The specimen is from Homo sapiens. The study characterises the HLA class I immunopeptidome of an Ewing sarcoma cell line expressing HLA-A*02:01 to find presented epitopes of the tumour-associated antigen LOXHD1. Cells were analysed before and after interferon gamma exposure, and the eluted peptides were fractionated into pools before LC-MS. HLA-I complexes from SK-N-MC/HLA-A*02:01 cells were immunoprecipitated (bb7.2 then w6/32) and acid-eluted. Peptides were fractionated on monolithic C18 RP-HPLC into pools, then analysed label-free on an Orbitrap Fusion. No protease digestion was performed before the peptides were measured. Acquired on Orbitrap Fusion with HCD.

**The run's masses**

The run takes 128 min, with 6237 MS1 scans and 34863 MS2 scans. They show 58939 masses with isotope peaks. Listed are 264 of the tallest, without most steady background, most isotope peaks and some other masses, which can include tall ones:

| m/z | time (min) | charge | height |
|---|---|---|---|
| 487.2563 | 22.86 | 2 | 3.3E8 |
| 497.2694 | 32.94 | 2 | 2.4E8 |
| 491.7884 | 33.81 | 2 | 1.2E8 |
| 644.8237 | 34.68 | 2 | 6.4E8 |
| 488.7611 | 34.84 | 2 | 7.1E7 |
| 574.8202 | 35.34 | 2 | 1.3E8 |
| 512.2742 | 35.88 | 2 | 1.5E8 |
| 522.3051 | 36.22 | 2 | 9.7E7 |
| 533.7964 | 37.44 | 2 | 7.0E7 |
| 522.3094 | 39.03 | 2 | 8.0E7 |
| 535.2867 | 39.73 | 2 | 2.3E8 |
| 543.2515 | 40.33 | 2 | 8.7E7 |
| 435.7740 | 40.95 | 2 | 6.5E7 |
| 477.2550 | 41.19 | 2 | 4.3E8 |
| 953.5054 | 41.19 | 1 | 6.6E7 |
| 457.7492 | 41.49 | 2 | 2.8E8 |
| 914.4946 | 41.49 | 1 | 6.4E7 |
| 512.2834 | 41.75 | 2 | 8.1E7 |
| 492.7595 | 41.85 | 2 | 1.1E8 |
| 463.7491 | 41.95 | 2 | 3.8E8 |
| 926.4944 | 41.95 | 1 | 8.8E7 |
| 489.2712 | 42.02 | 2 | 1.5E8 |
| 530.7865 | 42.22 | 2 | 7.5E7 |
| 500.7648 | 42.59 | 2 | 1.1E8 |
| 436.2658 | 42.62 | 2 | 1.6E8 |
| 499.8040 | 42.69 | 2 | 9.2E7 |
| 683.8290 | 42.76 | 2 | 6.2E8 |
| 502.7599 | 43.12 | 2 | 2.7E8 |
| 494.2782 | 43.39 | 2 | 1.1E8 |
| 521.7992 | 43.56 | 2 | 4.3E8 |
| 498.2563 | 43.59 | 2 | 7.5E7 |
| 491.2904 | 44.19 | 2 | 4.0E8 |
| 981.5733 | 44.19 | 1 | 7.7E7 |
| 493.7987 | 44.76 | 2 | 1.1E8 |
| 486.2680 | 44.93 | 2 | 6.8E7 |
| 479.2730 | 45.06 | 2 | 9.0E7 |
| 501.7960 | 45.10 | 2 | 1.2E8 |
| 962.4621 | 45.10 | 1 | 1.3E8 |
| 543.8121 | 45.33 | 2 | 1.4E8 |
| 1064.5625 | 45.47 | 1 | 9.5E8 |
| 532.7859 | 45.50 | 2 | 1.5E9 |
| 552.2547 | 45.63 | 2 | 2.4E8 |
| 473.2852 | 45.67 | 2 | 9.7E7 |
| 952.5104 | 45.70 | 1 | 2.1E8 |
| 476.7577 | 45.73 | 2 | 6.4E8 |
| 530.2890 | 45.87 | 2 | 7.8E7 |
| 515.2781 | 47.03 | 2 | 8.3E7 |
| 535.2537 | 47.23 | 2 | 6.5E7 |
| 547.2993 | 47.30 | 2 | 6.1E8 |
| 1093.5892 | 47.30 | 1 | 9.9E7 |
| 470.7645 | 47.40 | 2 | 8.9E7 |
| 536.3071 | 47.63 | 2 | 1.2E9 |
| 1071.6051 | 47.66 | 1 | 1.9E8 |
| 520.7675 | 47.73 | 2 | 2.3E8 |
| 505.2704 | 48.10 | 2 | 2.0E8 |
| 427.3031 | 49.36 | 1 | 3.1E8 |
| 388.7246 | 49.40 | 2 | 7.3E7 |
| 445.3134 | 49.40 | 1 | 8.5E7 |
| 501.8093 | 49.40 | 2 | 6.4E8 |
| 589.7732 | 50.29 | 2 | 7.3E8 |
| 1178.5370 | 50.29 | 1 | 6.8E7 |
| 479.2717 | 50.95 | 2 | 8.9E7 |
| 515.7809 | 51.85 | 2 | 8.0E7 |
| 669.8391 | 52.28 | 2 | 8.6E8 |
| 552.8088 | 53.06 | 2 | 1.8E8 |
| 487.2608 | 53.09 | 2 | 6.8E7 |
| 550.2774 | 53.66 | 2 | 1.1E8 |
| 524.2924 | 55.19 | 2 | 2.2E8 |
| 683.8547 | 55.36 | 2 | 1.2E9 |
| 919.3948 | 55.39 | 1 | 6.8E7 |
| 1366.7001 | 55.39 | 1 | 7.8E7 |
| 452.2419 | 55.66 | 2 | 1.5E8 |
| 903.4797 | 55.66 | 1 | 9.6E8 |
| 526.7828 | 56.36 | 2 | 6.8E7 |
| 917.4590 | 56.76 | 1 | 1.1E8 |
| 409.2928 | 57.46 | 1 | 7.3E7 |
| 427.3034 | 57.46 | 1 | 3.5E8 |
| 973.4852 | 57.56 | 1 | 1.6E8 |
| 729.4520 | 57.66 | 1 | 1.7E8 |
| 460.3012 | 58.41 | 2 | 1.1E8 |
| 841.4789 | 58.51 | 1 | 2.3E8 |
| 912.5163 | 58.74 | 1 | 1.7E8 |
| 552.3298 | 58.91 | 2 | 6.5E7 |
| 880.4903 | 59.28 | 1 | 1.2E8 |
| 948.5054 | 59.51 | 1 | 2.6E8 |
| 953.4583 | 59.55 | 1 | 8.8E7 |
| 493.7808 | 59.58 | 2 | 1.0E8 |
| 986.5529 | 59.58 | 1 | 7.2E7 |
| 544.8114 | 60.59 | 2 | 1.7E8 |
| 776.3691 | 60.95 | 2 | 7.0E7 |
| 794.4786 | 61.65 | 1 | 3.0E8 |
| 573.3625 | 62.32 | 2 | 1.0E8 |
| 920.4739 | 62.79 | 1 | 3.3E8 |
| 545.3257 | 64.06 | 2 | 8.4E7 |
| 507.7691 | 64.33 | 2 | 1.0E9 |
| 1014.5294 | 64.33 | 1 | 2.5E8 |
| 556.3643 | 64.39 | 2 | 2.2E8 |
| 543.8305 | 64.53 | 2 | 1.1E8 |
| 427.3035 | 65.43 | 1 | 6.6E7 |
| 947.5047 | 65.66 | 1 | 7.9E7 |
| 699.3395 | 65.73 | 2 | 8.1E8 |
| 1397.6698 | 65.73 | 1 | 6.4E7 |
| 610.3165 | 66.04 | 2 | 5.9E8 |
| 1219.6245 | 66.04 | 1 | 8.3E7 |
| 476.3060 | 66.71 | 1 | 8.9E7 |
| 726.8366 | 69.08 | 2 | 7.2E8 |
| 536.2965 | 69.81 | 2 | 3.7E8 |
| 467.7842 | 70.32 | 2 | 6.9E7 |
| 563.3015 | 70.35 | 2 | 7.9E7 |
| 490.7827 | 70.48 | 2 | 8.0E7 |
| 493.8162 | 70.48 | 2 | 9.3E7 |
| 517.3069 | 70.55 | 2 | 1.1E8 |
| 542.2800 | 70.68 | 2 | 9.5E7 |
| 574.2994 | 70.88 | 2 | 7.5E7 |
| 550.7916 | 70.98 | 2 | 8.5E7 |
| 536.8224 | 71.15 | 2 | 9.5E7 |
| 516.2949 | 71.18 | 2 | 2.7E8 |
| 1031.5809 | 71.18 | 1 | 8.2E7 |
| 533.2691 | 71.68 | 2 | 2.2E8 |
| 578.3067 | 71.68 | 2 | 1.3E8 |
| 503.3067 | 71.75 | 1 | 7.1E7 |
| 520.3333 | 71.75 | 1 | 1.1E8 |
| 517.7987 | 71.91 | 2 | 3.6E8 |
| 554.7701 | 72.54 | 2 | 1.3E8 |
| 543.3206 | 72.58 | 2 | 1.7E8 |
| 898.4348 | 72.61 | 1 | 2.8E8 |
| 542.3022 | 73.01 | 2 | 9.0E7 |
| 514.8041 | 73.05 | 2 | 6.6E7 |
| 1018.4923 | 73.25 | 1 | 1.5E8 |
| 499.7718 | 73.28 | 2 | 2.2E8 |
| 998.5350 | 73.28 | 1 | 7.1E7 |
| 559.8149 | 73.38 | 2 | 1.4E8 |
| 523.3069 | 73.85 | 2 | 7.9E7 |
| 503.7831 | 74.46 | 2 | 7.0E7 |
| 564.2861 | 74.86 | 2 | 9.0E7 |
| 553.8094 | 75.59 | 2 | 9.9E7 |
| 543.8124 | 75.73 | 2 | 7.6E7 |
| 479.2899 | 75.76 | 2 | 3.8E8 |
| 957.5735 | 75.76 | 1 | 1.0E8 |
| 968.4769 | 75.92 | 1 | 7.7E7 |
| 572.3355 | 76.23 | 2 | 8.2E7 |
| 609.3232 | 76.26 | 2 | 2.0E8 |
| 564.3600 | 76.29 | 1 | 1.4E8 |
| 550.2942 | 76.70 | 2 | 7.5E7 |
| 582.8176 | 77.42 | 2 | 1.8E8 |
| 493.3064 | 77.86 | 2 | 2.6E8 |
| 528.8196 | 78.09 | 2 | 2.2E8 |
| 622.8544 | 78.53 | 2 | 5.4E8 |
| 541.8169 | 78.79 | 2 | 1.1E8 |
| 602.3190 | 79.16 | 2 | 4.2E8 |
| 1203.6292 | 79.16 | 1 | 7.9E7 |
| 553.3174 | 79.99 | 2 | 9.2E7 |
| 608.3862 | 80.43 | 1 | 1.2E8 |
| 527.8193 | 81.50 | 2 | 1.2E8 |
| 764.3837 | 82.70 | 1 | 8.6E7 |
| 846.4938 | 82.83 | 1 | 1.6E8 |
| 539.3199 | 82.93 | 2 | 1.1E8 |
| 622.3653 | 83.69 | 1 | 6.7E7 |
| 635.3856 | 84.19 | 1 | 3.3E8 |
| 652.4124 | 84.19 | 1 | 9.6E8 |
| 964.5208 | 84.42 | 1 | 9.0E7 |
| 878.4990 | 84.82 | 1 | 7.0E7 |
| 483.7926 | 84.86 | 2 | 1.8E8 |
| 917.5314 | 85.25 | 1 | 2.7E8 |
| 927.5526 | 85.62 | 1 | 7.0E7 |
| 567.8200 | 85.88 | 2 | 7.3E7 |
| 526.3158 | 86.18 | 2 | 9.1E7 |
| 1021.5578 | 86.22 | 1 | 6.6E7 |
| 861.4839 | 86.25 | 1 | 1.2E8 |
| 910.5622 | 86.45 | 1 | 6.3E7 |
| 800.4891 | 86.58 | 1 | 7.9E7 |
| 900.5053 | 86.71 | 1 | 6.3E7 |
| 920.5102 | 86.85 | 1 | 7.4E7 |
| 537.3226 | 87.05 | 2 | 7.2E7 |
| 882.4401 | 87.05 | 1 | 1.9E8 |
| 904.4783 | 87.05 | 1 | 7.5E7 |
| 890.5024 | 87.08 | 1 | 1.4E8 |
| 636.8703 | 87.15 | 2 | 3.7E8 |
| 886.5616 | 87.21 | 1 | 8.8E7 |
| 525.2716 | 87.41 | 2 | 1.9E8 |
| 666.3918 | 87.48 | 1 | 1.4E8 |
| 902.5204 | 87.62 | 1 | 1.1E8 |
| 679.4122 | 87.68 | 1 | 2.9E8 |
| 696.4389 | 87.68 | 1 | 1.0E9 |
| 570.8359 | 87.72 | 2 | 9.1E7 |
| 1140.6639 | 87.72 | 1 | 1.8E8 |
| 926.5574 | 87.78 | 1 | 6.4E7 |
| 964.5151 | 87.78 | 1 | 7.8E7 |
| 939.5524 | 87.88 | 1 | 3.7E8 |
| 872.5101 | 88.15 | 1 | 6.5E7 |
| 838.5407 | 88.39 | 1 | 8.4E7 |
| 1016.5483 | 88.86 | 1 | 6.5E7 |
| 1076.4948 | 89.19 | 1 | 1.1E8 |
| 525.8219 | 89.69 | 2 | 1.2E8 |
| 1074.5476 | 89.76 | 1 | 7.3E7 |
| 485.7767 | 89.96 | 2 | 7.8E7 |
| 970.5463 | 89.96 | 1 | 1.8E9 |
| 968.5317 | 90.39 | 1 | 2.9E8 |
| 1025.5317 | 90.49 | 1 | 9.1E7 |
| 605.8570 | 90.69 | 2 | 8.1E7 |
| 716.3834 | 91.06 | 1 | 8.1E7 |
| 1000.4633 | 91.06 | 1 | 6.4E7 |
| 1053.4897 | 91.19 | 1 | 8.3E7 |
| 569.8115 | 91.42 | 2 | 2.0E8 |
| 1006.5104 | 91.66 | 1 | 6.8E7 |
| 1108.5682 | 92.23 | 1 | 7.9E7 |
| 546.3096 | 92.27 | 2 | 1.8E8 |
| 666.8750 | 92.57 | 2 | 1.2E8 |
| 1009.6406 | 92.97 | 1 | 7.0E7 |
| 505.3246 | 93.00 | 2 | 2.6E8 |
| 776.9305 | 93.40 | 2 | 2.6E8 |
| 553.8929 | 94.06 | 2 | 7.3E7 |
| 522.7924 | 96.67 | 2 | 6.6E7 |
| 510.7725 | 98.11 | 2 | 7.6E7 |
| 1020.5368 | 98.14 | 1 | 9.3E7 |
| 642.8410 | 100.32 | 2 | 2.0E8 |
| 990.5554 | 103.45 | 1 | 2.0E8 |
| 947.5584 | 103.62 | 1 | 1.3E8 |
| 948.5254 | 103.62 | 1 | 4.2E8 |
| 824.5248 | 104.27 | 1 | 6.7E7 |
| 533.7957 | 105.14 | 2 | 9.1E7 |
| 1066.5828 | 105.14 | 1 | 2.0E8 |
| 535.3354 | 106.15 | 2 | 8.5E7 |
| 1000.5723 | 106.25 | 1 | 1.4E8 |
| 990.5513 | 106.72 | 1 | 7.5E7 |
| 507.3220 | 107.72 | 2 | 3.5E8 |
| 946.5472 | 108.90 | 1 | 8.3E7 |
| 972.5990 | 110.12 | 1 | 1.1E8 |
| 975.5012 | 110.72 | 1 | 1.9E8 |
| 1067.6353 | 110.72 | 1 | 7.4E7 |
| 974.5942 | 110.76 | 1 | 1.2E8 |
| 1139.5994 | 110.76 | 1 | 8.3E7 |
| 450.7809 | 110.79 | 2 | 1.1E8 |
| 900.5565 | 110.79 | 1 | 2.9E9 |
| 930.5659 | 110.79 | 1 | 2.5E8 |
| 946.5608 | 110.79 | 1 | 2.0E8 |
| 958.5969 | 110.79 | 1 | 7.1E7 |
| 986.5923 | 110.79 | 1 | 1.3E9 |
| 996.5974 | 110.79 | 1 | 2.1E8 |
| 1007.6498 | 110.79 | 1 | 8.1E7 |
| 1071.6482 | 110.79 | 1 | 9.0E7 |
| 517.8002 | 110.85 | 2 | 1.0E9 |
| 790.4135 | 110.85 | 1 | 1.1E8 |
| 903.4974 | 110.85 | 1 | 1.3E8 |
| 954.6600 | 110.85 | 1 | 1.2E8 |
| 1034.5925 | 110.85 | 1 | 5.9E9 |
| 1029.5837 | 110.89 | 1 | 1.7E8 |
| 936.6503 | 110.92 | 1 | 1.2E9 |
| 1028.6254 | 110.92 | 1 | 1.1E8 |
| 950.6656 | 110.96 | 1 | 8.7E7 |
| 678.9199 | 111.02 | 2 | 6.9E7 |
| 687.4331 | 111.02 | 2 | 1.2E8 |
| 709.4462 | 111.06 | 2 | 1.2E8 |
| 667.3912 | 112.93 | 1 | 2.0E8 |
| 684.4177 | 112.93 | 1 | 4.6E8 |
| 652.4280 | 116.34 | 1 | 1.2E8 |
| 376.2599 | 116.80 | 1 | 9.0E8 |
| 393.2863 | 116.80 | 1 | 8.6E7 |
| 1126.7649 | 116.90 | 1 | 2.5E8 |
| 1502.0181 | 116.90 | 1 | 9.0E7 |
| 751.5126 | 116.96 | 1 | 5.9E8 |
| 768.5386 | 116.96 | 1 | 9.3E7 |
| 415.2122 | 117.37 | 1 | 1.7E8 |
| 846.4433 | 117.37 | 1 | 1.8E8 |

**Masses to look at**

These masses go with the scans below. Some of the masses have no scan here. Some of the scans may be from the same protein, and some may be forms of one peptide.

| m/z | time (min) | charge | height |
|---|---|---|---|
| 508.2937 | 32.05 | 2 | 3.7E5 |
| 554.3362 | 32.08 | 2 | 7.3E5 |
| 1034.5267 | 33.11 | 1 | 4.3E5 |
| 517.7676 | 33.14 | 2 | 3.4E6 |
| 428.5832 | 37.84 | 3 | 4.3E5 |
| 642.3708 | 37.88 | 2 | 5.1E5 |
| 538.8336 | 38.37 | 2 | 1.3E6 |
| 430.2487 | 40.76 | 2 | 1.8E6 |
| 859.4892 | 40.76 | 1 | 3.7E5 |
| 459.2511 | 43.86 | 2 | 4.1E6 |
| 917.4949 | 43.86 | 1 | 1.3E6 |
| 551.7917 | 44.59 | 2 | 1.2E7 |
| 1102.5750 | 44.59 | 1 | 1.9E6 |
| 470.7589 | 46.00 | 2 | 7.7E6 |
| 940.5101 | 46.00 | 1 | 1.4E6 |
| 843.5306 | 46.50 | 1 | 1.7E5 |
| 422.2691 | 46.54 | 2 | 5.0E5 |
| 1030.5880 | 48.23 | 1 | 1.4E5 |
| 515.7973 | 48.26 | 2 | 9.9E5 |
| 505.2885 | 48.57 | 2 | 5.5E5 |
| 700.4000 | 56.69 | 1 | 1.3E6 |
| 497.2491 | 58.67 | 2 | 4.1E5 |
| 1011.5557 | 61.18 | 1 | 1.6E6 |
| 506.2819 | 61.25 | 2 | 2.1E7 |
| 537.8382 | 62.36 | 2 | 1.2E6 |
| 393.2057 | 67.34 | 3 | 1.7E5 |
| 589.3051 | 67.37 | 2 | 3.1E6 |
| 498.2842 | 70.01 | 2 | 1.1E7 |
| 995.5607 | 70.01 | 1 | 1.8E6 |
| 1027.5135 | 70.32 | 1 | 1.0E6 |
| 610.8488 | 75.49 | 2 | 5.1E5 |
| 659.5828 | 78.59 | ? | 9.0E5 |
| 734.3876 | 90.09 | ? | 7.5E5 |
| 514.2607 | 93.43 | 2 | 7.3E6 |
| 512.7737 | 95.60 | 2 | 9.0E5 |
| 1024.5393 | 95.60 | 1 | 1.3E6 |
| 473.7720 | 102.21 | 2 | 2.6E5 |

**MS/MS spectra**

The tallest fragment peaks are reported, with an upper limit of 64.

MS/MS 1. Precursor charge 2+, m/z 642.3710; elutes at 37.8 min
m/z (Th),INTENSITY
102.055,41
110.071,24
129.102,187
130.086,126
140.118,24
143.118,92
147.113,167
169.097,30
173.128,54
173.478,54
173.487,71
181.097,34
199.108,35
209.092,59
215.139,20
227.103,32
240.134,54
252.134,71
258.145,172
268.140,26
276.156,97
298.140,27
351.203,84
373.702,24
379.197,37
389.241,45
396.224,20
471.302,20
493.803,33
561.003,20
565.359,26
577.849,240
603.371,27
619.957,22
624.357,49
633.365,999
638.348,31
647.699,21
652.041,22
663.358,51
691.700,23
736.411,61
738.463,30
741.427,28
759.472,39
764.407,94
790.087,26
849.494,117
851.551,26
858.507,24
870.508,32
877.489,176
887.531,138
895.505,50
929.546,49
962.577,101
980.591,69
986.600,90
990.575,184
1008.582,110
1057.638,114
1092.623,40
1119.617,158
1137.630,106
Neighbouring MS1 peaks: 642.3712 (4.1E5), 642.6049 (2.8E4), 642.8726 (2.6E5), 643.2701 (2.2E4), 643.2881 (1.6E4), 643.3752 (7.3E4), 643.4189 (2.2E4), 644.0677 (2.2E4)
Candidate sequences:
- EPAVQRTLLEK 99%
Peak annotations: 147.113 y1, 276.156 y2, 389.241 y3, 603.371 y5, 759.472 y6, 887.531 y7, 986.600 y8, 493.803 y8^2+, 1057.638 y9, 577.849 y10^2+, 227.103 b2, 298.140 b3, 895.505 b8, 1008.582 b9, 1137.630 b10, 129.102 y1-H2O, 130.086 y1-NH3, 258.145 y2-H2O, 870.508 y7-NH3, 209.092 b2-H2O, 379.197 b4-H2O, 663.358 b6-H2O, 764.407 b7-H2O, 877.489 b8-H2O, 990.575 b9-H2O, 1119.617 b10-H2O, 102.055 a1, 199.108 a2, 980.591 a9, 633.365 p-H2O^2+, 169.097 int. PA, 215.139 int. TL, 396.224 int. PAVQ

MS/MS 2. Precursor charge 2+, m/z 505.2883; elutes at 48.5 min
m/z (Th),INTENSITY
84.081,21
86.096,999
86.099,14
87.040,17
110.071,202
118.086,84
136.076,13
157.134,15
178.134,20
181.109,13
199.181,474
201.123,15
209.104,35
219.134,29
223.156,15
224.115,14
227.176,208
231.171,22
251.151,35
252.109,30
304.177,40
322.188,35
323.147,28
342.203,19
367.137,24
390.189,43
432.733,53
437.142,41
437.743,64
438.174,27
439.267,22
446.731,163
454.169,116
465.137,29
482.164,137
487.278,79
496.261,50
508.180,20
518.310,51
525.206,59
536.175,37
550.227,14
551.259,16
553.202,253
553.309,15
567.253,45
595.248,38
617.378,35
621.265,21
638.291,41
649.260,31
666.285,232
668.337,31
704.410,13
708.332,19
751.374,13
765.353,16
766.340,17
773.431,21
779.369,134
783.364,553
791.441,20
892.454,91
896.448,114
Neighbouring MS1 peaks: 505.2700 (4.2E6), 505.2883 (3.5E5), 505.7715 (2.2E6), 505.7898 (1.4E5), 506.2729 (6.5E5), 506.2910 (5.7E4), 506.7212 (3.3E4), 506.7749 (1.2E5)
Candidate sequences:
- HLAPVVSSTV 99%
Peak annotations: 118.086 y1, 219.134 y2, 251.151 b2, 322.188 b3, 518.310 b5, 617.378 b6, 704.410 b7, 791.441 b8, 201.123 y2-H2O, 304.177 b3-H2O, 773.431 b8-H2O, 437.743 b9-H2O^2+, 223.156 a2, 86.096 imm L/I, 110.071 imm H
Another precursor seems to contribute: IIDDNHAIV/2 at m/z 505.27, with 227.176 b2, 231.171 y2, 342.203 b3, 439.267 y4, 553.309 y5, 668.337 y6, 708.332 b6, 779.369 b7, 783.364 y7, 892.454 b8, 896.448 y8

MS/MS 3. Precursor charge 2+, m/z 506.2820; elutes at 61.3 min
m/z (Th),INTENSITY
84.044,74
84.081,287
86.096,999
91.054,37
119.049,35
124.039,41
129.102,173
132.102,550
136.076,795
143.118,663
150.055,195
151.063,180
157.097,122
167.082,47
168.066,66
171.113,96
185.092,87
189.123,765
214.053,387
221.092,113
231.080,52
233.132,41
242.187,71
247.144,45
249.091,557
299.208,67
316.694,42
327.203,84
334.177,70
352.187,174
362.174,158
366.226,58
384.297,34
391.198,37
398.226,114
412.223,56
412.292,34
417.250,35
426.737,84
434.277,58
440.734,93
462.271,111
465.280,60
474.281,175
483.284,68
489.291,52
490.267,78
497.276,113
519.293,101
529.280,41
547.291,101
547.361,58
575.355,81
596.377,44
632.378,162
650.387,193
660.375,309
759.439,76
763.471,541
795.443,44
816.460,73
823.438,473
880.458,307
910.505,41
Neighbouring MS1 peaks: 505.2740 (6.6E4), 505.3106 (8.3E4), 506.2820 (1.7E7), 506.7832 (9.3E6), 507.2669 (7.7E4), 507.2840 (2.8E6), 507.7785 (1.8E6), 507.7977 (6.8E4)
Candidate sequences:
- TM(+15.99)IKGLYGI 99%
Peak annotations: 132.102 y1, 189.123 y2, 352.187 y3, 650.387 y6, 763.471 y7, 910.505 y8, 249.091 b2, 362.174 b3, 490.267 b4, 547.291 b5, 660.375 b6, 823.438 b7, 412.223 b7^2+, 880.458 b8, 440.734 b8^2+, 171.113 y2-H2O, 185.092 b2-CH4SO, 231.080 b2-H2O, 529.280 b5-H2O, 596.377 b6-CH4SO, 759.439 b7-CH4SO, 816.460 b8-CH4SO, 221.092 a2, 334.177 a3, 462.271 a4, 519.293 a5, 632.378 a6, 795.443 a7, 474.281 p-CH4SO^2+, 497.276 p-H2O^2+, 242.187 int. IK, 299.208 int. IKG, 391.198 int. GLYG, 412.292 int. IKGL, 84.081 imm K-NH3, 86.096 imm L/I, 136.076 imm Y

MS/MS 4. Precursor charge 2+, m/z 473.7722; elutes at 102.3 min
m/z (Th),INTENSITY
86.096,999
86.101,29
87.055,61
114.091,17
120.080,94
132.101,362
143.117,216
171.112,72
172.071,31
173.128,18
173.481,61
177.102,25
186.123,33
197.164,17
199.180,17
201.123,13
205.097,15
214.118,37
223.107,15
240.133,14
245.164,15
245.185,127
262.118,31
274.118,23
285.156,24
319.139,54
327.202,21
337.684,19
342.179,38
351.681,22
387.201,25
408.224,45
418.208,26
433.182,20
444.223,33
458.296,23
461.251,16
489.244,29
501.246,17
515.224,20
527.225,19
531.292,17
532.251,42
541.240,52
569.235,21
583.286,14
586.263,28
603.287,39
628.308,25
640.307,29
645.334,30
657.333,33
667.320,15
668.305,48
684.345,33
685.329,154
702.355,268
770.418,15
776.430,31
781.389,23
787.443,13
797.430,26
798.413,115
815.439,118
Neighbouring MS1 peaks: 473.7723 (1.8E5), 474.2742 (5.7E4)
Candidate sequences:
- GLNGFNVLL 99%
Peak annotations: 132.101 y1, 245.185 y2, 458.296 y4, 776.430 y7, 171.112 b2, 285.156 b3, 342.179 b4, 489.244 b5, 603.287 b6, 702.355 b7, 815.439 b8, 114.091 y1-H2O, 586.263 b6-NH3, 684.345 b7-H2O, 685.329 b7-NH3, 797.430 b8-H2O, 798.413 b8-NH3, 143.117 a2, 461.251 a5, 787.443 a8, 172.071 int. NG, 177.102 int. GF-CO, 186.123 int. NV-CO, 205.097 int. GF, 214.118 int. NV, 262.118 int. FN, 319.139 int. NGF, 327.202 int. NVL, 418.208 int. GFNV, 433.182 int. NGFN, 86.096 imm L/I, 87.055 imm N, 120.080 imm F

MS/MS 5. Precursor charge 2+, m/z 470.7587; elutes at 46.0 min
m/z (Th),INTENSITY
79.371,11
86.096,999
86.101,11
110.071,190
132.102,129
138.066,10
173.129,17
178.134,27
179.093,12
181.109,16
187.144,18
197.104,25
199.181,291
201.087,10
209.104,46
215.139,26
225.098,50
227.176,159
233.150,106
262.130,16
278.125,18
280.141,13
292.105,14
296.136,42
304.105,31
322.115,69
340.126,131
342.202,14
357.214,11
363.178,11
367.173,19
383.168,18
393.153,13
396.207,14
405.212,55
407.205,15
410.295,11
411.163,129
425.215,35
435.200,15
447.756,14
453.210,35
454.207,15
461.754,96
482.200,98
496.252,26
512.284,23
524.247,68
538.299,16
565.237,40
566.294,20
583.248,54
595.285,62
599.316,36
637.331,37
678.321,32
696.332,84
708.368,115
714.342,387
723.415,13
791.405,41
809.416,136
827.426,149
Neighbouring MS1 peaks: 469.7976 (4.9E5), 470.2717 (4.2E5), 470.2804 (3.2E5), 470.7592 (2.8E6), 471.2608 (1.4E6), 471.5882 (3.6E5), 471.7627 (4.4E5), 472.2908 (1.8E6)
Candidate sequences:
- ILDSHAATL 99%
Peak annotations: 132.102 y1, 233.150 y2, 512.284 y5, 599.316 y6, 714.342 y7, 827.426 y8, 227.176 b2, 342.202 b3, 566.294 b5, 637.331 b6, 708.368 b7, 809.416 b8, 405.212 b8^2+, 215.139 y2-H2O, 357.214 y4-H2O, 696.332 y7-H2O, 791.405 b8-H2O, 396.207 b8-H2O^2+, 199.181 a2, 538.299 a5, 461.754 p-H2O^2+, 181.109 int. HA-CO, 197.104 int. SH-CO, 209.104 int. HA, 225.098 int. SH, 278.125 int. SHA-H2O, 280.141 int. HAA, 296.136 int. SHA, 322.115 int. DSH-H2O, 340.126 int. DSH, 367.173 int. SHAA, 411.163 int. DSHA, 453.210 int. LDSH, 86.096 imm L/I, 110.071 imm H

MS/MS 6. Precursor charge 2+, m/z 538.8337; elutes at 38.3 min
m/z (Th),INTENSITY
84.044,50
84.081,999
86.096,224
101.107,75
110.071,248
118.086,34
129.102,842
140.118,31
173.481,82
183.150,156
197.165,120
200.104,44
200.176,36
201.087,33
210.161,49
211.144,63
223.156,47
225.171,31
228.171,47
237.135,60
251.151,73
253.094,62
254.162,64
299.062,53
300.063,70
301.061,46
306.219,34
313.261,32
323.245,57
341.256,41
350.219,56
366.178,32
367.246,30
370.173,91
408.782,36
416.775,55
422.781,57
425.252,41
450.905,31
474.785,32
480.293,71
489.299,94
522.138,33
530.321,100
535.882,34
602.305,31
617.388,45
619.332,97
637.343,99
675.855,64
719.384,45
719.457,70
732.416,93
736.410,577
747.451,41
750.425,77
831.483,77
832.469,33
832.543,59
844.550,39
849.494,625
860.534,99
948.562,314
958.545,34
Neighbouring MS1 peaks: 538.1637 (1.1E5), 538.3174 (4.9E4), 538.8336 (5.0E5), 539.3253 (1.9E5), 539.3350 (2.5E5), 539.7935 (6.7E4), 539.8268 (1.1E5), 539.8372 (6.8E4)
Candidate sequences:
- KVLPRIHDV 99%
Peak annotations: 118.086 y1, 370.173 y3, 736.410 y6, 849.494 y7, 425.252 y7^2+, 948.562 y8, 474.785 y8^2+, 228.171 b2, 341.256 b3, 844.550 b7, 422.781 b7^2+, 480.293 b8^2+, 719.384 y6-NH3, 831.483 y7-H2O, 832.469 y7-NH3, 210.161 b2-H2O, 211.144 b2-NH3, 323.245 b3-H2O, 101.107 a1, 200.176 a2, 313.261 a3, 530.321 p-NH3^2+, 223.156 int. IH-CO, 251.151 int. IH, 253.094 int. HD, 254.162 int. PR, 366.178 int. IHD, 367.246 int. LPR, 619.332 int. PRIHD, 84.081 imm K-NH3, 86.096 imm L/I, 110.071 imm H

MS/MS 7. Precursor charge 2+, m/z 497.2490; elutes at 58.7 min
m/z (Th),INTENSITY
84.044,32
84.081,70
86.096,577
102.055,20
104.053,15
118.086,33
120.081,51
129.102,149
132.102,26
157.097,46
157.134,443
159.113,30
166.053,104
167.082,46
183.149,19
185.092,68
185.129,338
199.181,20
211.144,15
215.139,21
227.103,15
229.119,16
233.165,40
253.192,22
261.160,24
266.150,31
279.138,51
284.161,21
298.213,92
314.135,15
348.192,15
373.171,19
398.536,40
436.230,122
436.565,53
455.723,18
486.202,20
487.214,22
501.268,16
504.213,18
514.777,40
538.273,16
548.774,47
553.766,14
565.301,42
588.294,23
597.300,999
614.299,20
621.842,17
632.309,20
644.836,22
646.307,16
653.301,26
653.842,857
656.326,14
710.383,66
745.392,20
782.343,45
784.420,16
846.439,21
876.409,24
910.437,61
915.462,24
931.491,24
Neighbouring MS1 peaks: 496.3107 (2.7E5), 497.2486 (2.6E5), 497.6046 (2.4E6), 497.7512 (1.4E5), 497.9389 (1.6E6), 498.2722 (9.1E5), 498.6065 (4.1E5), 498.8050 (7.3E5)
Candidate sequences: not identified

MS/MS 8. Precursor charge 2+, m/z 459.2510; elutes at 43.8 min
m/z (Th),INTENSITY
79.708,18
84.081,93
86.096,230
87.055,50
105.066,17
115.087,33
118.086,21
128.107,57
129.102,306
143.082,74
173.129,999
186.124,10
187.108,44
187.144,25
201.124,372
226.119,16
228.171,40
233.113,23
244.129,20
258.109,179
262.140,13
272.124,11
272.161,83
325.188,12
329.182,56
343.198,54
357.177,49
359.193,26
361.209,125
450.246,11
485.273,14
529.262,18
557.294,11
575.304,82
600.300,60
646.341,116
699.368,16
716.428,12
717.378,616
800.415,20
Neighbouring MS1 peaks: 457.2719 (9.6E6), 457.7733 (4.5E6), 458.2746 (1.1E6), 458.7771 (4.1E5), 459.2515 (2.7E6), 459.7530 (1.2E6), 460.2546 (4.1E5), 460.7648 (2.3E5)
Candidate sequences:
- SIAADVKDV 99%
Peak annotations: 118.086 y1, 233.113 y2, 361.209 y3, 575.304 y5, 646.341 y6, 717.378 y7, 359.193 y7^2+, 201.124 b2, 272.161 b3, 343.198 b4, 557.294 b6, 800.415 b8, 699.368 y7-H2O, 325.188 b4-H2O, 173.129 a2, 450.246 p-H2O^2+, 115.087 int. AA-CO, 143.082 int. AA, 228.171 int. VK, 244.129 int. KD, 258.109 int. AAD, 357.177 int. AADV, 84.081 imm K-NH3, 86.096 imm L/I

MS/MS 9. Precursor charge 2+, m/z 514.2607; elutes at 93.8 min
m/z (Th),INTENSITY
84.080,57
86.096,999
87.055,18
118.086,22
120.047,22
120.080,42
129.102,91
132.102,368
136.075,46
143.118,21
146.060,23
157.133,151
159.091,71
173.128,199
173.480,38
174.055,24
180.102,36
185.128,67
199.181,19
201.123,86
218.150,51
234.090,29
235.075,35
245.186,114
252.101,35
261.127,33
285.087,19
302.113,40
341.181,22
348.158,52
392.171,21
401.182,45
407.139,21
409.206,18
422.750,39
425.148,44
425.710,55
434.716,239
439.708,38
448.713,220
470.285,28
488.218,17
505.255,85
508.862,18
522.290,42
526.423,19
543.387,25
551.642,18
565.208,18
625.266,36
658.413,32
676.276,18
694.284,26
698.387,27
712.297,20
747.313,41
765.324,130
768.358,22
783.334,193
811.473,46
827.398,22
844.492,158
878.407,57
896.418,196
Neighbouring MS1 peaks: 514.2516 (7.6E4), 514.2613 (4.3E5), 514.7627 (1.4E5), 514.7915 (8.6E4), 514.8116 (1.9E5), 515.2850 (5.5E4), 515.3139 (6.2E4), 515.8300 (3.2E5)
Candidate sequences:
- ALSM(+15.99)SYNLL 80%
- anything else 20%
Peak annotations: 132.102 y1, 245.186 y2, 522.290 y4, 185.128 b2, 783.334 b7, 896.418 b8, 401.182 b4-H2O, 488.218 b5-H2O, 765.324 b7-H2O, 878.407 b8-H2O, 157.133 a2, 505.255 p-H2O^2+, 173.128 int. LS-CO, 201.123 int. LS, 235.075 int. SM(+15.99), 348.158 int. LSM(+15.99), 86.096 imm L/I, 87.055 imm N, 136.075 imm Y

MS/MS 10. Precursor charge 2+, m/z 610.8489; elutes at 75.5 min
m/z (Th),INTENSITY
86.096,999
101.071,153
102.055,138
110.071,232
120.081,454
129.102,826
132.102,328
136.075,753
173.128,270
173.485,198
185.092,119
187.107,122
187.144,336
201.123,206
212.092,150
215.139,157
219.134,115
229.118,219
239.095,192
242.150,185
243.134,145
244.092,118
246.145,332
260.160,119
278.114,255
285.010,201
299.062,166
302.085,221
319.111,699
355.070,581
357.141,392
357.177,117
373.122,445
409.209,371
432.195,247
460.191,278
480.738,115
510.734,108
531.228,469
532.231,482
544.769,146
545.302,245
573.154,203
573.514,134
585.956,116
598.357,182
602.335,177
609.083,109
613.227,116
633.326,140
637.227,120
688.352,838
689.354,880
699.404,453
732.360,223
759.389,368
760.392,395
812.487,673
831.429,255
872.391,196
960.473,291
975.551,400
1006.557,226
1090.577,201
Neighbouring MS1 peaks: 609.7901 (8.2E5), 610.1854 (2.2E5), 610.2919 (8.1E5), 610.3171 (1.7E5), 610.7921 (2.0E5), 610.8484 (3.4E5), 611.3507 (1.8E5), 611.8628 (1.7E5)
Candidate sequences:
- TLKDQLIYNL 99%
Peak annotations: 132.102 y1, 246.145 y2, 409.209 y3, 1006.557 y8, 215.139 b2, 699.404 b6, 812.487 b7, 975.551 b8, 545.302 b9^2+, 229.118 y2-NH3, 187.144 a2, 602.335 p-NH3^2+, 357.177 int. DQL, 86.096 imm L/I, 101.071 imm Q, 136.075 imm Y

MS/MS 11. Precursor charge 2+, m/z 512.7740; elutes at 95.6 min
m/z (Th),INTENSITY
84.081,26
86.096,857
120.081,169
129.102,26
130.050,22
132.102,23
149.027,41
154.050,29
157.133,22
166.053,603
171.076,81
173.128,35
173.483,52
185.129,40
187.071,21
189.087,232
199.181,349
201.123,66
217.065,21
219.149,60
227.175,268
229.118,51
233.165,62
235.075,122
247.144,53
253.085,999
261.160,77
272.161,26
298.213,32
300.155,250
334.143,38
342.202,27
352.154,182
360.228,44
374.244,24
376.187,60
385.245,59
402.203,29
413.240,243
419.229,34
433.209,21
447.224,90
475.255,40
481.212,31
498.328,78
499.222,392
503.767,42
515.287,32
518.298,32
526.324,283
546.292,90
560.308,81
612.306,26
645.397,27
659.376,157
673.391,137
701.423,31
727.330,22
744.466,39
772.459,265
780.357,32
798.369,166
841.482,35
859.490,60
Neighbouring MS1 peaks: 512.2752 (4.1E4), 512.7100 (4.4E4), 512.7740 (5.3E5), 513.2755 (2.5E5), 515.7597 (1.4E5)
Candidate sequences:
- ILADIFVSM(+15.99) 99%
Peak annotations: 166.053 y1, 253.085 y2, 352.154 y3, 499.222 y4, 612.306 y5, 727.330 y6, 798.369 y7, 227.175 b2, 298.213 b3, 413.240 b4, 526.324 b5, 673.391 b6, 772.459 b7, 859.490 b8, 189.087 y2-CH4SO, 235.075 y2-H2O, 334.143 y3-H2O, 481.212 y4-H2O, 780.357 y7-H2O, 841.482 b8-H2O, 199.181 a2, 385.245 a4, 498.328 a5, 645.397 a6, 744.466 a7, 503.767 p-H2O^2+, 157.133 int. LA-CO, 185.129 int. LA, 187.071 int. AD, 201.123 int. DI-CO, 219.149 int. FV-CO, 229.118 int. DI, 233.165 int. IF-CO, 247.144 int. FV, 261.160 int. IF, 300.155 int. LAD, 360.228 int. IFV, 376.187 int. DIF, 447.224 int. ADIF, 475.255 int. DIFV, 86.096 imm L/I, 120.081 imm F

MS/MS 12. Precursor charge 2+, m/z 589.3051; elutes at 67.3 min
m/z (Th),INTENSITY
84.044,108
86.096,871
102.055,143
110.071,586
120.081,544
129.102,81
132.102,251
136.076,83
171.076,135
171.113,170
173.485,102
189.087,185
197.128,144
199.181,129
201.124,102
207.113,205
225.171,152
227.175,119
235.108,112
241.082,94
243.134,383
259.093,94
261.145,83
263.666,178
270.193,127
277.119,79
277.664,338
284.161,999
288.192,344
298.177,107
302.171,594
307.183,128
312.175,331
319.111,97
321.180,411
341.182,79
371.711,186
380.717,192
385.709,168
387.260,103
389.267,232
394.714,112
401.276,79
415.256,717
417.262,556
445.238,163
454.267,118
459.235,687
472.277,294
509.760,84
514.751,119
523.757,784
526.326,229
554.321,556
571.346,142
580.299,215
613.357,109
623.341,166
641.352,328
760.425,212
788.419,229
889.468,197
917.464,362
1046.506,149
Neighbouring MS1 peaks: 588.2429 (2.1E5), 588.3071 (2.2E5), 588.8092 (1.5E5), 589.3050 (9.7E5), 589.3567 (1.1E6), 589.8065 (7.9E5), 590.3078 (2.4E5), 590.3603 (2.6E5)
Candidate sequences:
- RLFHSFEEL 99%
Peak annotations: 132.102 y1, 261.145 y2, 270.193 b2, 417.262 b3, 554.321 b4, 277.664 b4^2+, 641.352 b5, 321.180 b5^2+, 788.419 b6, 394.714 b6^2+, 917.464 b7, 459.235 b7^2+, 1046.506 b8, 523.757 b8^2+, 243.134 y2-H2O, 623.341 b5-H2O, 312.175 b5-H2O^2+, 385.709 b6-H2O^2+, 514.751 b8-H2O^2+, 389.267 a3, 526.326 a4, 613.357 a5, 760.425 a6, 889.468 a7, 580.299 p-H2O^2+, 207.113 int. SF-CO, 235.108 int. SF, 241.082 int. EE-H2O, 259.093 int. EE, 277.119 int. FE, 84.044 imm E-H2O, 86.096 imm L/I, 102.055 imm E, 110.071 imm H, 120.081 imm F

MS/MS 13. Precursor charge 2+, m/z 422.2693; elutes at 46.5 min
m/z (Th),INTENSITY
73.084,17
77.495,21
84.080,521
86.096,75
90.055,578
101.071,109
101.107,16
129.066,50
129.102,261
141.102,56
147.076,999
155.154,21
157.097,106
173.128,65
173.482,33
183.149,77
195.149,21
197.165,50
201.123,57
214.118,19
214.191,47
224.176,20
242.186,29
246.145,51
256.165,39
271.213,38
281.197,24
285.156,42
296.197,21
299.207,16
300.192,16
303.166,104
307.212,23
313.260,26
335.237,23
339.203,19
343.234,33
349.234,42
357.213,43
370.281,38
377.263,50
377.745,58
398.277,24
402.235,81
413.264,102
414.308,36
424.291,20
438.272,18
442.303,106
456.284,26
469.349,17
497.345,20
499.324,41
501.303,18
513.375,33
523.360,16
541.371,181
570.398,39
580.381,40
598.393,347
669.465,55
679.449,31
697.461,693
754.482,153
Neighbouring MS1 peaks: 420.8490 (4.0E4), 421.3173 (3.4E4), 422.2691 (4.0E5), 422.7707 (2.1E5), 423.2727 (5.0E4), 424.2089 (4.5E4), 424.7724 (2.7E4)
Candidate sequences:
- KITVVGVGA 99%
Peak annotations: 90.055 y1, 147.076 y2, 246.145 y3, 303.166 y4, 402.235 y5, 501.303 y6, 242.186 b2, 343.234 b3, 442.303 b4, 541.371 b5, 598.393 b6, 697.461 b7, 349.234 b7^2+, 754.482 b8, 377.745 b8^2+, 129.066 y2-H2O, 285.156 y4-H2O, 224.176 b2-H2O, 424.291 b4-H2O, 523.360 b5-H2O, 580.381 b6-H2O, 679.449 b7-H2O, 101.107 a1, 214.191 a2, 414.308 a4, 513.375 a5, 570.398 a6, 669.465 a7, 413.264 p-H2O^2+, 129.102 int. VG-CO, 157.097 int. VG, 173.128 int. TV-CO, 201.123 int. TV, 214.118 int. GVG, 256.165 int. VVG, 300.192 int. TVV, 357.213 int. TVVG, 84.080 imm K-NH3, 86.096 imm L/I

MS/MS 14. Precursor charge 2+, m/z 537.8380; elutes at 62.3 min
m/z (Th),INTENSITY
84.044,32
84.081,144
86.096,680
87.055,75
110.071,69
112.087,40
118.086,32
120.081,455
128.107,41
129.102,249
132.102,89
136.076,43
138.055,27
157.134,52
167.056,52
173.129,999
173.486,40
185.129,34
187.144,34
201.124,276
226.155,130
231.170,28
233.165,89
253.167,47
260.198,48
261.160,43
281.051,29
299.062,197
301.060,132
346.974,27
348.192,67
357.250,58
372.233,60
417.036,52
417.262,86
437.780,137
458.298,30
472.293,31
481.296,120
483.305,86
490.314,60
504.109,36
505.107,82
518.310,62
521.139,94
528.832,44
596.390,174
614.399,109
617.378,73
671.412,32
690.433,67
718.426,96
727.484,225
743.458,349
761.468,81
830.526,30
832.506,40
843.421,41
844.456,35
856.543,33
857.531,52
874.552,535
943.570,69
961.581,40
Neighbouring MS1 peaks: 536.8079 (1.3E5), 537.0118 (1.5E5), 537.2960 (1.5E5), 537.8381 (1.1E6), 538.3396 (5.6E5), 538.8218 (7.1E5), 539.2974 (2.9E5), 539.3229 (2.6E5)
Candidate sequences:
- SLFLRTPKI 99%
Peak annotations: 132.102 y1, 260.198 y2, 357.250 y3, 458.298 y4, 614.399 y5, 727.484 y6, 874.552 y7, 437.780 y7^2+, 201.124 b2, 348.192 b3, 617.378 b5, 718.426 b6, 943.570 b8, 472.293 b8^2+, 596.390 y5-H2O, 856.543 y7-H2O, 857.531 y7-NH3, 173.129 a2, 690.433 a6, 528.832 p-H2O^2+, 226.155 int. PK, 233.165 int. LF-CO, 261.160 int. LF, 417.262 int. FLR, 483.305 int. RTPK, 518.310 int. FLRT, 84.081 imm K-NH3, 86.096 imm L/I, 112.087 imm R-NH3, 120.081 imm F

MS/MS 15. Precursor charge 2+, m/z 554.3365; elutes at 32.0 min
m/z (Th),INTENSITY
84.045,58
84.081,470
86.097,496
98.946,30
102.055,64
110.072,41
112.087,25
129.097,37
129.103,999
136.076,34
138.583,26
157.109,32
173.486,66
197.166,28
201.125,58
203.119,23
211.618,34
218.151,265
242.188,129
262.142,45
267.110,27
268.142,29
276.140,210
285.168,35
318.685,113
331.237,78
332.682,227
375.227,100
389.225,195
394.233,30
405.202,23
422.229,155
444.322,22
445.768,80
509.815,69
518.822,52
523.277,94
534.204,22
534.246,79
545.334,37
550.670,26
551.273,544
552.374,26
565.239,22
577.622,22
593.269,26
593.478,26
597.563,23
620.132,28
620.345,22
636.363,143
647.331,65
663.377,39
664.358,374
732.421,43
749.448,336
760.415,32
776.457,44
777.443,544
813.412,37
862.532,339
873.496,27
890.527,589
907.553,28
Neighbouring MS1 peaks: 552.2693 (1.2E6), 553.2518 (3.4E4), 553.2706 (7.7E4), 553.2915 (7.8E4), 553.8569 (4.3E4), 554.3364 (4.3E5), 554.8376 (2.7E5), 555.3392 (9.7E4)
Candidate sequences:
- RQHEIILKA 99%
Peak annotations: 218.151 y2, 331.237 y3, 444.322 y4, 285.168 b2, 422.229 b3, 551.273 b4, 276.140 b4^2+, 664.358 b5, 332.682 b5^2+, 777.443 b6, 389.225 b6^2+, 890.527 b7, 445.768 b7^2+, 509.815 b8^2+, 201.125 y2-NH3, 268.142 b2-NH3, 405.202 b3-NH3, 534.246 b4-NH3, 647.331 b5-NH3, 760.415 b6-NH3, 873.496 b7-NH3, 394.233 a3, 523.277 a4, 636.363 a5, 749.448 a6, 862.532 a7, 545.334 p-H2O^2+, 242.188 int. LK, 267.110 int. HE, 84.045 imm E-H2O, 84.081 imm K-NH3, 86.097 imm L/I, 102.055 imm E, 110.072 imm H, 112.087 imm R-NH3

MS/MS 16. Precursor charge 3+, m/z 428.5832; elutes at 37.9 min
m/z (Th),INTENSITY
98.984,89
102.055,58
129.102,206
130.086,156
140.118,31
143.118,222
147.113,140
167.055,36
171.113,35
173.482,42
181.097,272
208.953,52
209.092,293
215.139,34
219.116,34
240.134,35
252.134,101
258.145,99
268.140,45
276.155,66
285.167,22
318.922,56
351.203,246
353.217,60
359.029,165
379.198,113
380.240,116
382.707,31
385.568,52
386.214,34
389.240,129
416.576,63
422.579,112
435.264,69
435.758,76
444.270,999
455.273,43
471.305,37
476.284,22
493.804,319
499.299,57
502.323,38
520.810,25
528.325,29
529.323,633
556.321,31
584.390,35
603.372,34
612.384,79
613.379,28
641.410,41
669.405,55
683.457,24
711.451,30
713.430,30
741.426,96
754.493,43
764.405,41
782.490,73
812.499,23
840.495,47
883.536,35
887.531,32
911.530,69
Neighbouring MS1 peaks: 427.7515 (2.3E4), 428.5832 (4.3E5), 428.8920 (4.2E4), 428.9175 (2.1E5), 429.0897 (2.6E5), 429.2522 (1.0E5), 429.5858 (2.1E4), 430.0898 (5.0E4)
Same neutral mass as scan 1, at another charge and at about the same time. The peaks in common include scan 1's y1, y2, y3, y5, y7 and y8^2+.
Candidate sequences:
- EPAVQRTLLEK 99%
Peak annotations: 147.113 y1, 276.155 y2, 389.240 y3, 502.323 y4, 603.372 y5, 380.240 y6^2+, 887.531 y7, 444.270 y7^2+, 493.804 y8^2+, 529.323 y9^2+, 353.217 y9^3+, 385.568 y10^3+, 129.102 y1-H2O, 130.086 y1-NH3, 258.145 y2-H2O, 435.264 y7-H2O^2+, 435.758 y7-NH3^2+, 520.810 y9-NH3^2+, 209.092 b2-H2O, 379.198 b4-H2O, 764.405 b7-H2O, 382.707 b7-H2O^2+, 102.055 a1, 422.579 p-H2O^3+, 143.118 int. AV-CO, 171.113 int. AV, 215.139 int. TL, 285.167 int. QR, 386.214 int. QRT, 455.273 int. AVQR, 499.299 int. QRTL

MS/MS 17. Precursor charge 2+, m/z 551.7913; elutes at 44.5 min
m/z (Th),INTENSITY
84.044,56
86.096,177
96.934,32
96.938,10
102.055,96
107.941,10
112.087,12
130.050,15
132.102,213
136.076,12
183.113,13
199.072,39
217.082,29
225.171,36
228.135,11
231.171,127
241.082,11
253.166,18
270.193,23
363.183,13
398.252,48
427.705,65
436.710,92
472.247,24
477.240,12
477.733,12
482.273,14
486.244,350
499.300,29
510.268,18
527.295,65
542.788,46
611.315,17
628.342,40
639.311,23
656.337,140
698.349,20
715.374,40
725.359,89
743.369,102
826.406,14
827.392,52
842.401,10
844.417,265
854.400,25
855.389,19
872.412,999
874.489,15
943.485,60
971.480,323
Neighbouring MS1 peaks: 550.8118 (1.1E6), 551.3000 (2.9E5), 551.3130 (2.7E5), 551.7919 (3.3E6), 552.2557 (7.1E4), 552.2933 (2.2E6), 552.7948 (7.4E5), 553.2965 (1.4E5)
Candidate sequences:
- RLQEESEVL 99%
Peak annotations: 132.102 y1, 231.171 y2, 270.193 b2, 398.252 b3, 527.295 b4, 656.337 b5, 743.369 b6, 872.412 b7, 436.710 b7^2+, 971.480 b8, 486.244 b8^2+, 253.166 b2-NH3, 510.268 b4-NH3, 639.311 b5-NH3, 725.359 b6-H2O, 363.183 b6-H2O^2+, 854.400 b7-H2O, 855.389 b7-NH3, 427.705 b7-H2O^2+, 477.240 b8-H2O^2+, 477.733 b8-NH3^2+, 499.300 a4, 628.342 a5, 715.374 a6, 844.417 a7, 943.485 a8, 542.788 p-H2O^2+, 199.072 int. ES-H2O, 217.082 int. ES, 84.044 imm E-H2O, 86.096 imm L/I, 102.055 imm E, 112.087 imm R-NH3

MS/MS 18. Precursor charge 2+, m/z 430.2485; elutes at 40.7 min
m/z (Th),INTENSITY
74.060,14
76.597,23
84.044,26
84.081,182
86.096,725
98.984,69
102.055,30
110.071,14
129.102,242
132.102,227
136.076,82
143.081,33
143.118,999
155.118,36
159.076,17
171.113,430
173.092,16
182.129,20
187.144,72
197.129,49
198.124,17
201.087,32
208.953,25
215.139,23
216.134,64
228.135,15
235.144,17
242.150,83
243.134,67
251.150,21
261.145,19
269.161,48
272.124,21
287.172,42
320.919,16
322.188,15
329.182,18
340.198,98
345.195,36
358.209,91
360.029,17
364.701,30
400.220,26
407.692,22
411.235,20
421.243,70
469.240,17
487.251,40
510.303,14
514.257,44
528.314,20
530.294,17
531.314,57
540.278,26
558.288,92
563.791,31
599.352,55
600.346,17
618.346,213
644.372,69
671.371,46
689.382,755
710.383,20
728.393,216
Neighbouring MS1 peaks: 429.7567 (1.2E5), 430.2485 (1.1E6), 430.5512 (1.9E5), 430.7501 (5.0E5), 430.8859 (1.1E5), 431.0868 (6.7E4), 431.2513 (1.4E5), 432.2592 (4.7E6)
Candidate sequences:
- GLASKAAEL 99%
Peak annotations: 132.102 y1, 261.145 y2, 531.314 y5, 618.346 y6, 689.382 y7, 345.195 y7^2+, 171.113 b2, 242.150 b3, 329.182 b4, 528.314 b6, 599.352 b7, 728.393 b8, 364.701 b8^2+, 243.134 y2-H2O, 671.371 y7-H2O, 510.303 b6-H2O, 710.383 b8-H2O, 143.118 a2, 421.243 p-H2O^2+, 143.081 int. AA, 159.076 int. AS, 173.092 int. AE-CO, 198.124 int. SK-H2O, 201.087 int. AE, 216.134 int. SK, 269.161 int. ASK-H2O, 272.124 int. AAE, 287.172 int. ASK, 358.209 int. ASKA, 400.220 int. KAAE, 84.044 imm E-H2O, 84.081 imm K-NH3, 86.096 imm L/I, 102.055 imm E

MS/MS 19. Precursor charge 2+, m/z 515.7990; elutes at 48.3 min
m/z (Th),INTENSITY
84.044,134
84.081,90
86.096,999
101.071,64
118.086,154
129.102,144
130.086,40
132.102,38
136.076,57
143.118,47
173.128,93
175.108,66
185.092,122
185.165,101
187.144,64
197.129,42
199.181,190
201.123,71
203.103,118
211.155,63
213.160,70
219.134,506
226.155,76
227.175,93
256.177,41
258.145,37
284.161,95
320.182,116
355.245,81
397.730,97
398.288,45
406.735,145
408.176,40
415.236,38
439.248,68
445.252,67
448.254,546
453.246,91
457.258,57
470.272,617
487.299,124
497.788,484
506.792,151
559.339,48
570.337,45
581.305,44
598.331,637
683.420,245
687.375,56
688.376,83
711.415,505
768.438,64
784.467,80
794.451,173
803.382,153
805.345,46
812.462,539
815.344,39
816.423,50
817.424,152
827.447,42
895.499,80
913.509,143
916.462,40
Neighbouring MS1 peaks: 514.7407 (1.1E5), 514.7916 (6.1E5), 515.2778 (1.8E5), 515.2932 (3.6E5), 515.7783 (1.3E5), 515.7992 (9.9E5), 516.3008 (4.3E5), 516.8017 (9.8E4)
Candidate sequences:
- RVVDQITTV 99%
Peak annotations: 118.086 y1, 219.134 y2, 320.182 y3, 256.177 b2, 355.245 b3, 470.272 b4, 598.331 b5, 711.415 b6, 812.462 b7, 406.735 b7^2+, 913.509 b8, 457.258 b8^2+, 201.123 y2-H2O, 453.246 b4-NH3, 581.305 b5-NH3, 794.451 b7-H2O, 397.730 b7-H2O^2+, 895.499 b8-H2O, 448.254 b8-H2O^2+, 570.337 a5, 683.420 a6, 784.467 a7, 506.792 p-H2O^2+, 175.108 int. TT-CO, 185.092 int. TT-H2O, 203.103 int. TT, 84.044 imm Q-NH3, 86.096 imm L/I, 101.071 imm Q

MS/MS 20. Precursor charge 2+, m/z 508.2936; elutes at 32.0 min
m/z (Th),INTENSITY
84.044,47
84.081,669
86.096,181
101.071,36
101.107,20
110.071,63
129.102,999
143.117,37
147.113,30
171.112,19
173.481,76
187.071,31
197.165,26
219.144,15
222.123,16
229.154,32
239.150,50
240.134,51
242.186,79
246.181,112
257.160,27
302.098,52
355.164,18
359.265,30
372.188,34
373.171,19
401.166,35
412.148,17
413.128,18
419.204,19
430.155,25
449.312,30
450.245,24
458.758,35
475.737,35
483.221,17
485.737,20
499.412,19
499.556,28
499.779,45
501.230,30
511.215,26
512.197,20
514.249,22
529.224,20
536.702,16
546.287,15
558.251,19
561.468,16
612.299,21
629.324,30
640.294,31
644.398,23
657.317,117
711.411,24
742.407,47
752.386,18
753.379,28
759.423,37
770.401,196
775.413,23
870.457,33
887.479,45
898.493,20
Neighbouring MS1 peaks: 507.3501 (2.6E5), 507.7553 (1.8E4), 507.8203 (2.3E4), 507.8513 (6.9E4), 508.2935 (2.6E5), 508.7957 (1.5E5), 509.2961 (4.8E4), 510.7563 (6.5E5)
Candidate sequences:
- KQDEGVLKV 99%
Peak annotations: 246.181 y2, 359.265 y3, 644.398 y6, 759.423 y7, 887.479 y8, 257.160 b2, 372.188 b3, 501.230 b4, 558.251 b5, 657.317 b6, 770.401 b7, 898.493 b8, 229.154 y2-NH3, 870.457 y8-NH3, 239.150 b2-H2O, 240.134 b2-NH3, 355.164 b3-NH3, 483.221 b4-H2O, 640.294 b6-NH3, 752.386 b7-H2O, 753.379 b7-NH3, 101.107 a1, 629.324 a6, 742.407 a7, 499.779 p-NH3^2+, 302.098 int. DEG, 401.166 int. DEGV, 430.155 int. QDEG, 84.044 imm E-H2O, 84.081 imm K-NH3, 86.096 imm L/I, 101.071 imm Q

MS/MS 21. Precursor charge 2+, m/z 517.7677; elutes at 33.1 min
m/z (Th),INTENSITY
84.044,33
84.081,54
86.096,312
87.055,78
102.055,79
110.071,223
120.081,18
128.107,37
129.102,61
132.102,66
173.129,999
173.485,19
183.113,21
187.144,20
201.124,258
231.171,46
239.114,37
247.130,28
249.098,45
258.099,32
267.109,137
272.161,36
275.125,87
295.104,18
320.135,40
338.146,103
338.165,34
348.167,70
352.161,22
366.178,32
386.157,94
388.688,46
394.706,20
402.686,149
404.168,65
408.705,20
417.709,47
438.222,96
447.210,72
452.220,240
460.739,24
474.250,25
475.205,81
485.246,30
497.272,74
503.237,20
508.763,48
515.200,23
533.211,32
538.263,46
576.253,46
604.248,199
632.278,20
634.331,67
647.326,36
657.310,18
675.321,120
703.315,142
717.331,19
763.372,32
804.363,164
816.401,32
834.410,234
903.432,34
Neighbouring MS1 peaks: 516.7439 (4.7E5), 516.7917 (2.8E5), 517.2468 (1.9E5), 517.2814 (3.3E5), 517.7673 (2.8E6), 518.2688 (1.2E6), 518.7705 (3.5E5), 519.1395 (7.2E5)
Candidate sequences:
- SLAEHHEVL 99%
Peak annotations: 132.102 y1, 231.171 y2, 497.272 y4, 634.331 y5, 763.372 y6, 834.410 y7, 417.709 y7^2+, 474.250 y8^2+, 201.124 b2, 272.161 b3, 538.263 b5, 675.321 b6, 338.165 b6^2+, 804.363 b7, 402.686 b7^2+, 903.432 b8, 452.220 b8^2+, 816.401 y7-H2O, 408.705 y7-H2O^2+, 183.113 b2-H2O, 657.310 b6-H2O, 173.129 a2, 647.326 a6, 508.763 p-H2O^2+, 239.114 int. EH-CO, 247.130 int. HH-CO, 249.098 int. EH-H2O, 267.109 int. EH, 275.125 int. HH, 320.135 int. AEH-H2O, 338.146 int. AEH, 348.167 int. HEV-H2O, 366.178 int. HEV, 386.157 int. EHH-H2O, 404.168 int. EHH, 475.205 int. AEHH, 503.237 int. HHEV, 533.211 int. EHHE, 84.044 imm E-H2O, 86.096 imm L/I, 102.055 imm E, 110.071 imm H

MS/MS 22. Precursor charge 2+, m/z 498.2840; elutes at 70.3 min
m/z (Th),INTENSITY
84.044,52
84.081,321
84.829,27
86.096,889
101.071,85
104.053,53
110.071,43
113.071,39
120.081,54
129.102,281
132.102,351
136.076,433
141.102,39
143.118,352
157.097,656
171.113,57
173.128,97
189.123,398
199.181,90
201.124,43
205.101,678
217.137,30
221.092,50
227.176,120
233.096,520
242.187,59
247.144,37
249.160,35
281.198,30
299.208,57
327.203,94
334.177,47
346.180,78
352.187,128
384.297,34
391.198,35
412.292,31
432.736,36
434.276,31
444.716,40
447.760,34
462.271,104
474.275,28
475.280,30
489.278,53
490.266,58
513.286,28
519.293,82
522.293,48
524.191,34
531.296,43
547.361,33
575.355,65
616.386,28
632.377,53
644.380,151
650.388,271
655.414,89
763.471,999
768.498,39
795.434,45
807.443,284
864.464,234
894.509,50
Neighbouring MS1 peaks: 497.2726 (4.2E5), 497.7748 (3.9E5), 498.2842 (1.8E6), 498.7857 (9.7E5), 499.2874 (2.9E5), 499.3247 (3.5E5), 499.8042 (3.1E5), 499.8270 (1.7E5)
Against scan 3, the neutral mass is about 16.00 Da lighter. Recurring here: scan 3's y1, y2, y3, y6 and y7. Moved by the same mass: scan 3's b2 to 233.096, b3 to 346.180, b4 to 474.275, b5 to 531.296, b6 to 644.380.
Candidate sequences:
- TMIKGLYGI 99%
Peak annotations: 132.102 y1, 189.123 y2, 352.187 y3, 522.293 y5, 650.388 y6, 763.471 y7, 894.509 y8, 447.760 y8^2+, 233.096 b2, 346.180 b3, 474.275 b4, 531.296 b5, 644.380 b6, 807.443 b7, 864.464 b8, 432.736 b8^2+, 171.113 y2-H2O, 334.177 y3-H2O, 513.286 b5-H2O, 205.101 a2, 616.386 a6, 489.278 p-H2O^2+, 221.092 int. YG, 242.187 int. IK, 299.208 int. IKG, 391.198 int. GLYG, 412.292 int. IKGL, 462.271 int. KGLY, 84.081 imm K-NH3, 86.096 imm L/I, 104.053 imm M, 136.076 imm Y

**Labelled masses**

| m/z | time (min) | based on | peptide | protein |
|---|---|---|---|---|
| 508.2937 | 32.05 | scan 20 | KQDEGVLKV | FKBP4 |
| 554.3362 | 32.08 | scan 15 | RQHEIILKA | YLPM1 |
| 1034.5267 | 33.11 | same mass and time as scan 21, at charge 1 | SLAEHHEVL | QTRT2 |
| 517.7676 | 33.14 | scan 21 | SLAEHHEVL | QTRT2 |
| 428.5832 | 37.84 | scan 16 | EPAVQRTLLEK | CD99 |
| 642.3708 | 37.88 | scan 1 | EPAVQRTLLEK | CD99 |
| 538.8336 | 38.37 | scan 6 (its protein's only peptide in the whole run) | KVLPRIHDV | LRPPRC (rests on one peptide) |
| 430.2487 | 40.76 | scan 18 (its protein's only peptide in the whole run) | GLASKAAEL | PFDN2 (rests on one peptide) |
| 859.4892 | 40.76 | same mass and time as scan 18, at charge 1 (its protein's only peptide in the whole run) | GLASKAAEL | PFDN2 (rests on one peptide) |
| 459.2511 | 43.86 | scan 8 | SIAADVKDV | YLPM1 |
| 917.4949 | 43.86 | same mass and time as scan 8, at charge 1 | SIAADVKDV | YLPM1 |
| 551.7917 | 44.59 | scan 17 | RLQEESEVL | QTRT2 |
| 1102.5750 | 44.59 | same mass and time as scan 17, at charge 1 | RLQEESEVL | QTRT2 |
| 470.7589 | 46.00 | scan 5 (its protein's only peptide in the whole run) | ILDSHAATL | ACACA (rests on one peptide) |
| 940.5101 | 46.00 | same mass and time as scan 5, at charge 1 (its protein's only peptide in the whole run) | ILDSHAATL | ACACA (rests on one peptide) |
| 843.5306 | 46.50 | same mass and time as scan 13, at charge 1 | KITVVGVGA | LDHA |
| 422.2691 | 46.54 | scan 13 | KITVVGVGA | LDHA |
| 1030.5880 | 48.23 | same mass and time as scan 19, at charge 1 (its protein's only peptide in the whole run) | RVVDQITTV | PTCHD1 (rests on one peptide) |
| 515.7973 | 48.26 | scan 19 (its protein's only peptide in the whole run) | RVVDQITTV | PTCHD1 (rests on one peptide) |
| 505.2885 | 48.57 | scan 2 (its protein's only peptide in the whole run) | HLAPVVSSTV | ELOA (rests on one peptide) |
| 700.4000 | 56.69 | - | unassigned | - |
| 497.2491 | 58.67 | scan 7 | unassigned | - |
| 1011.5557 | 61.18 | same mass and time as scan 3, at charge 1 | TM(+15.99)IKGLYGI | LDHA |
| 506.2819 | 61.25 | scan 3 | TM(+15.99)IKGLYGI | LDHA |
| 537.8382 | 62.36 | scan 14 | SLFLRTPKI | LDHA |
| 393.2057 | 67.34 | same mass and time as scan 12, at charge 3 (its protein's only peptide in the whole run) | RLFHSFEEL | RWDD2A (rests on one peptide) |
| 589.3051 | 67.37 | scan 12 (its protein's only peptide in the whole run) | RLFHSFEEL | RWDD2A (rests on one peptide) |
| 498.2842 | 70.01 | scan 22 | TMIKGLYGI | LDHA |
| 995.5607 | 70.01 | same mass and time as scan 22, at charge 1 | TMIKGLYGI | LDHA |
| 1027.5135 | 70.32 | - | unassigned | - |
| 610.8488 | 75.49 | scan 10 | TLKDQLIYNL | LDHA |
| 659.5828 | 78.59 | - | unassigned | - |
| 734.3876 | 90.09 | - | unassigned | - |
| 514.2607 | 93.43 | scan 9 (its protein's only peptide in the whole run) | ALSM(+15.99)SYNLL (uncertain) | IFNB1, if the peptide is right (rests on one peptide) |
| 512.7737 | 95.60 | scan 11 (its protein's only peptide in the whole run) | ILADIFVSM(+15.99) | ALPK1 (rests on one peptide) |
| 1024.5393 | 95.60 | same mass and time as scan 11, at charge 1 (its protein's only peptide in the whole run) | ILADIFVSM(+15.99) | ALPK1 (rests on one peptide) |
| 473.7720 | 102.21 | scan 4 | GLNGFNVLL | E2F7 |

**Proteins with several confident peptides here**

- Scans 3, 10, 13, 14 and 22: 4 peptides of L-lactate dehydrogenase A chain (LDHA, P00338). These scans cover residues 3-12, 22-30, 69-77 and 275-283 of its 332 residues.
- Scans 8 and 15: 2 peptides of YLP motif-containing protein 1 (YLPM1, P49750). These scans cover residues 885-893 and 1451-1459 of its 2146 residues.
- Scans 17 and 21: 2 peptides of Queuine tRNA-ribosyltransferase accessory subunit 2 (QTRT2, Q9H974). These scans cover residues 66-74 and 176-184 of its 415 residues.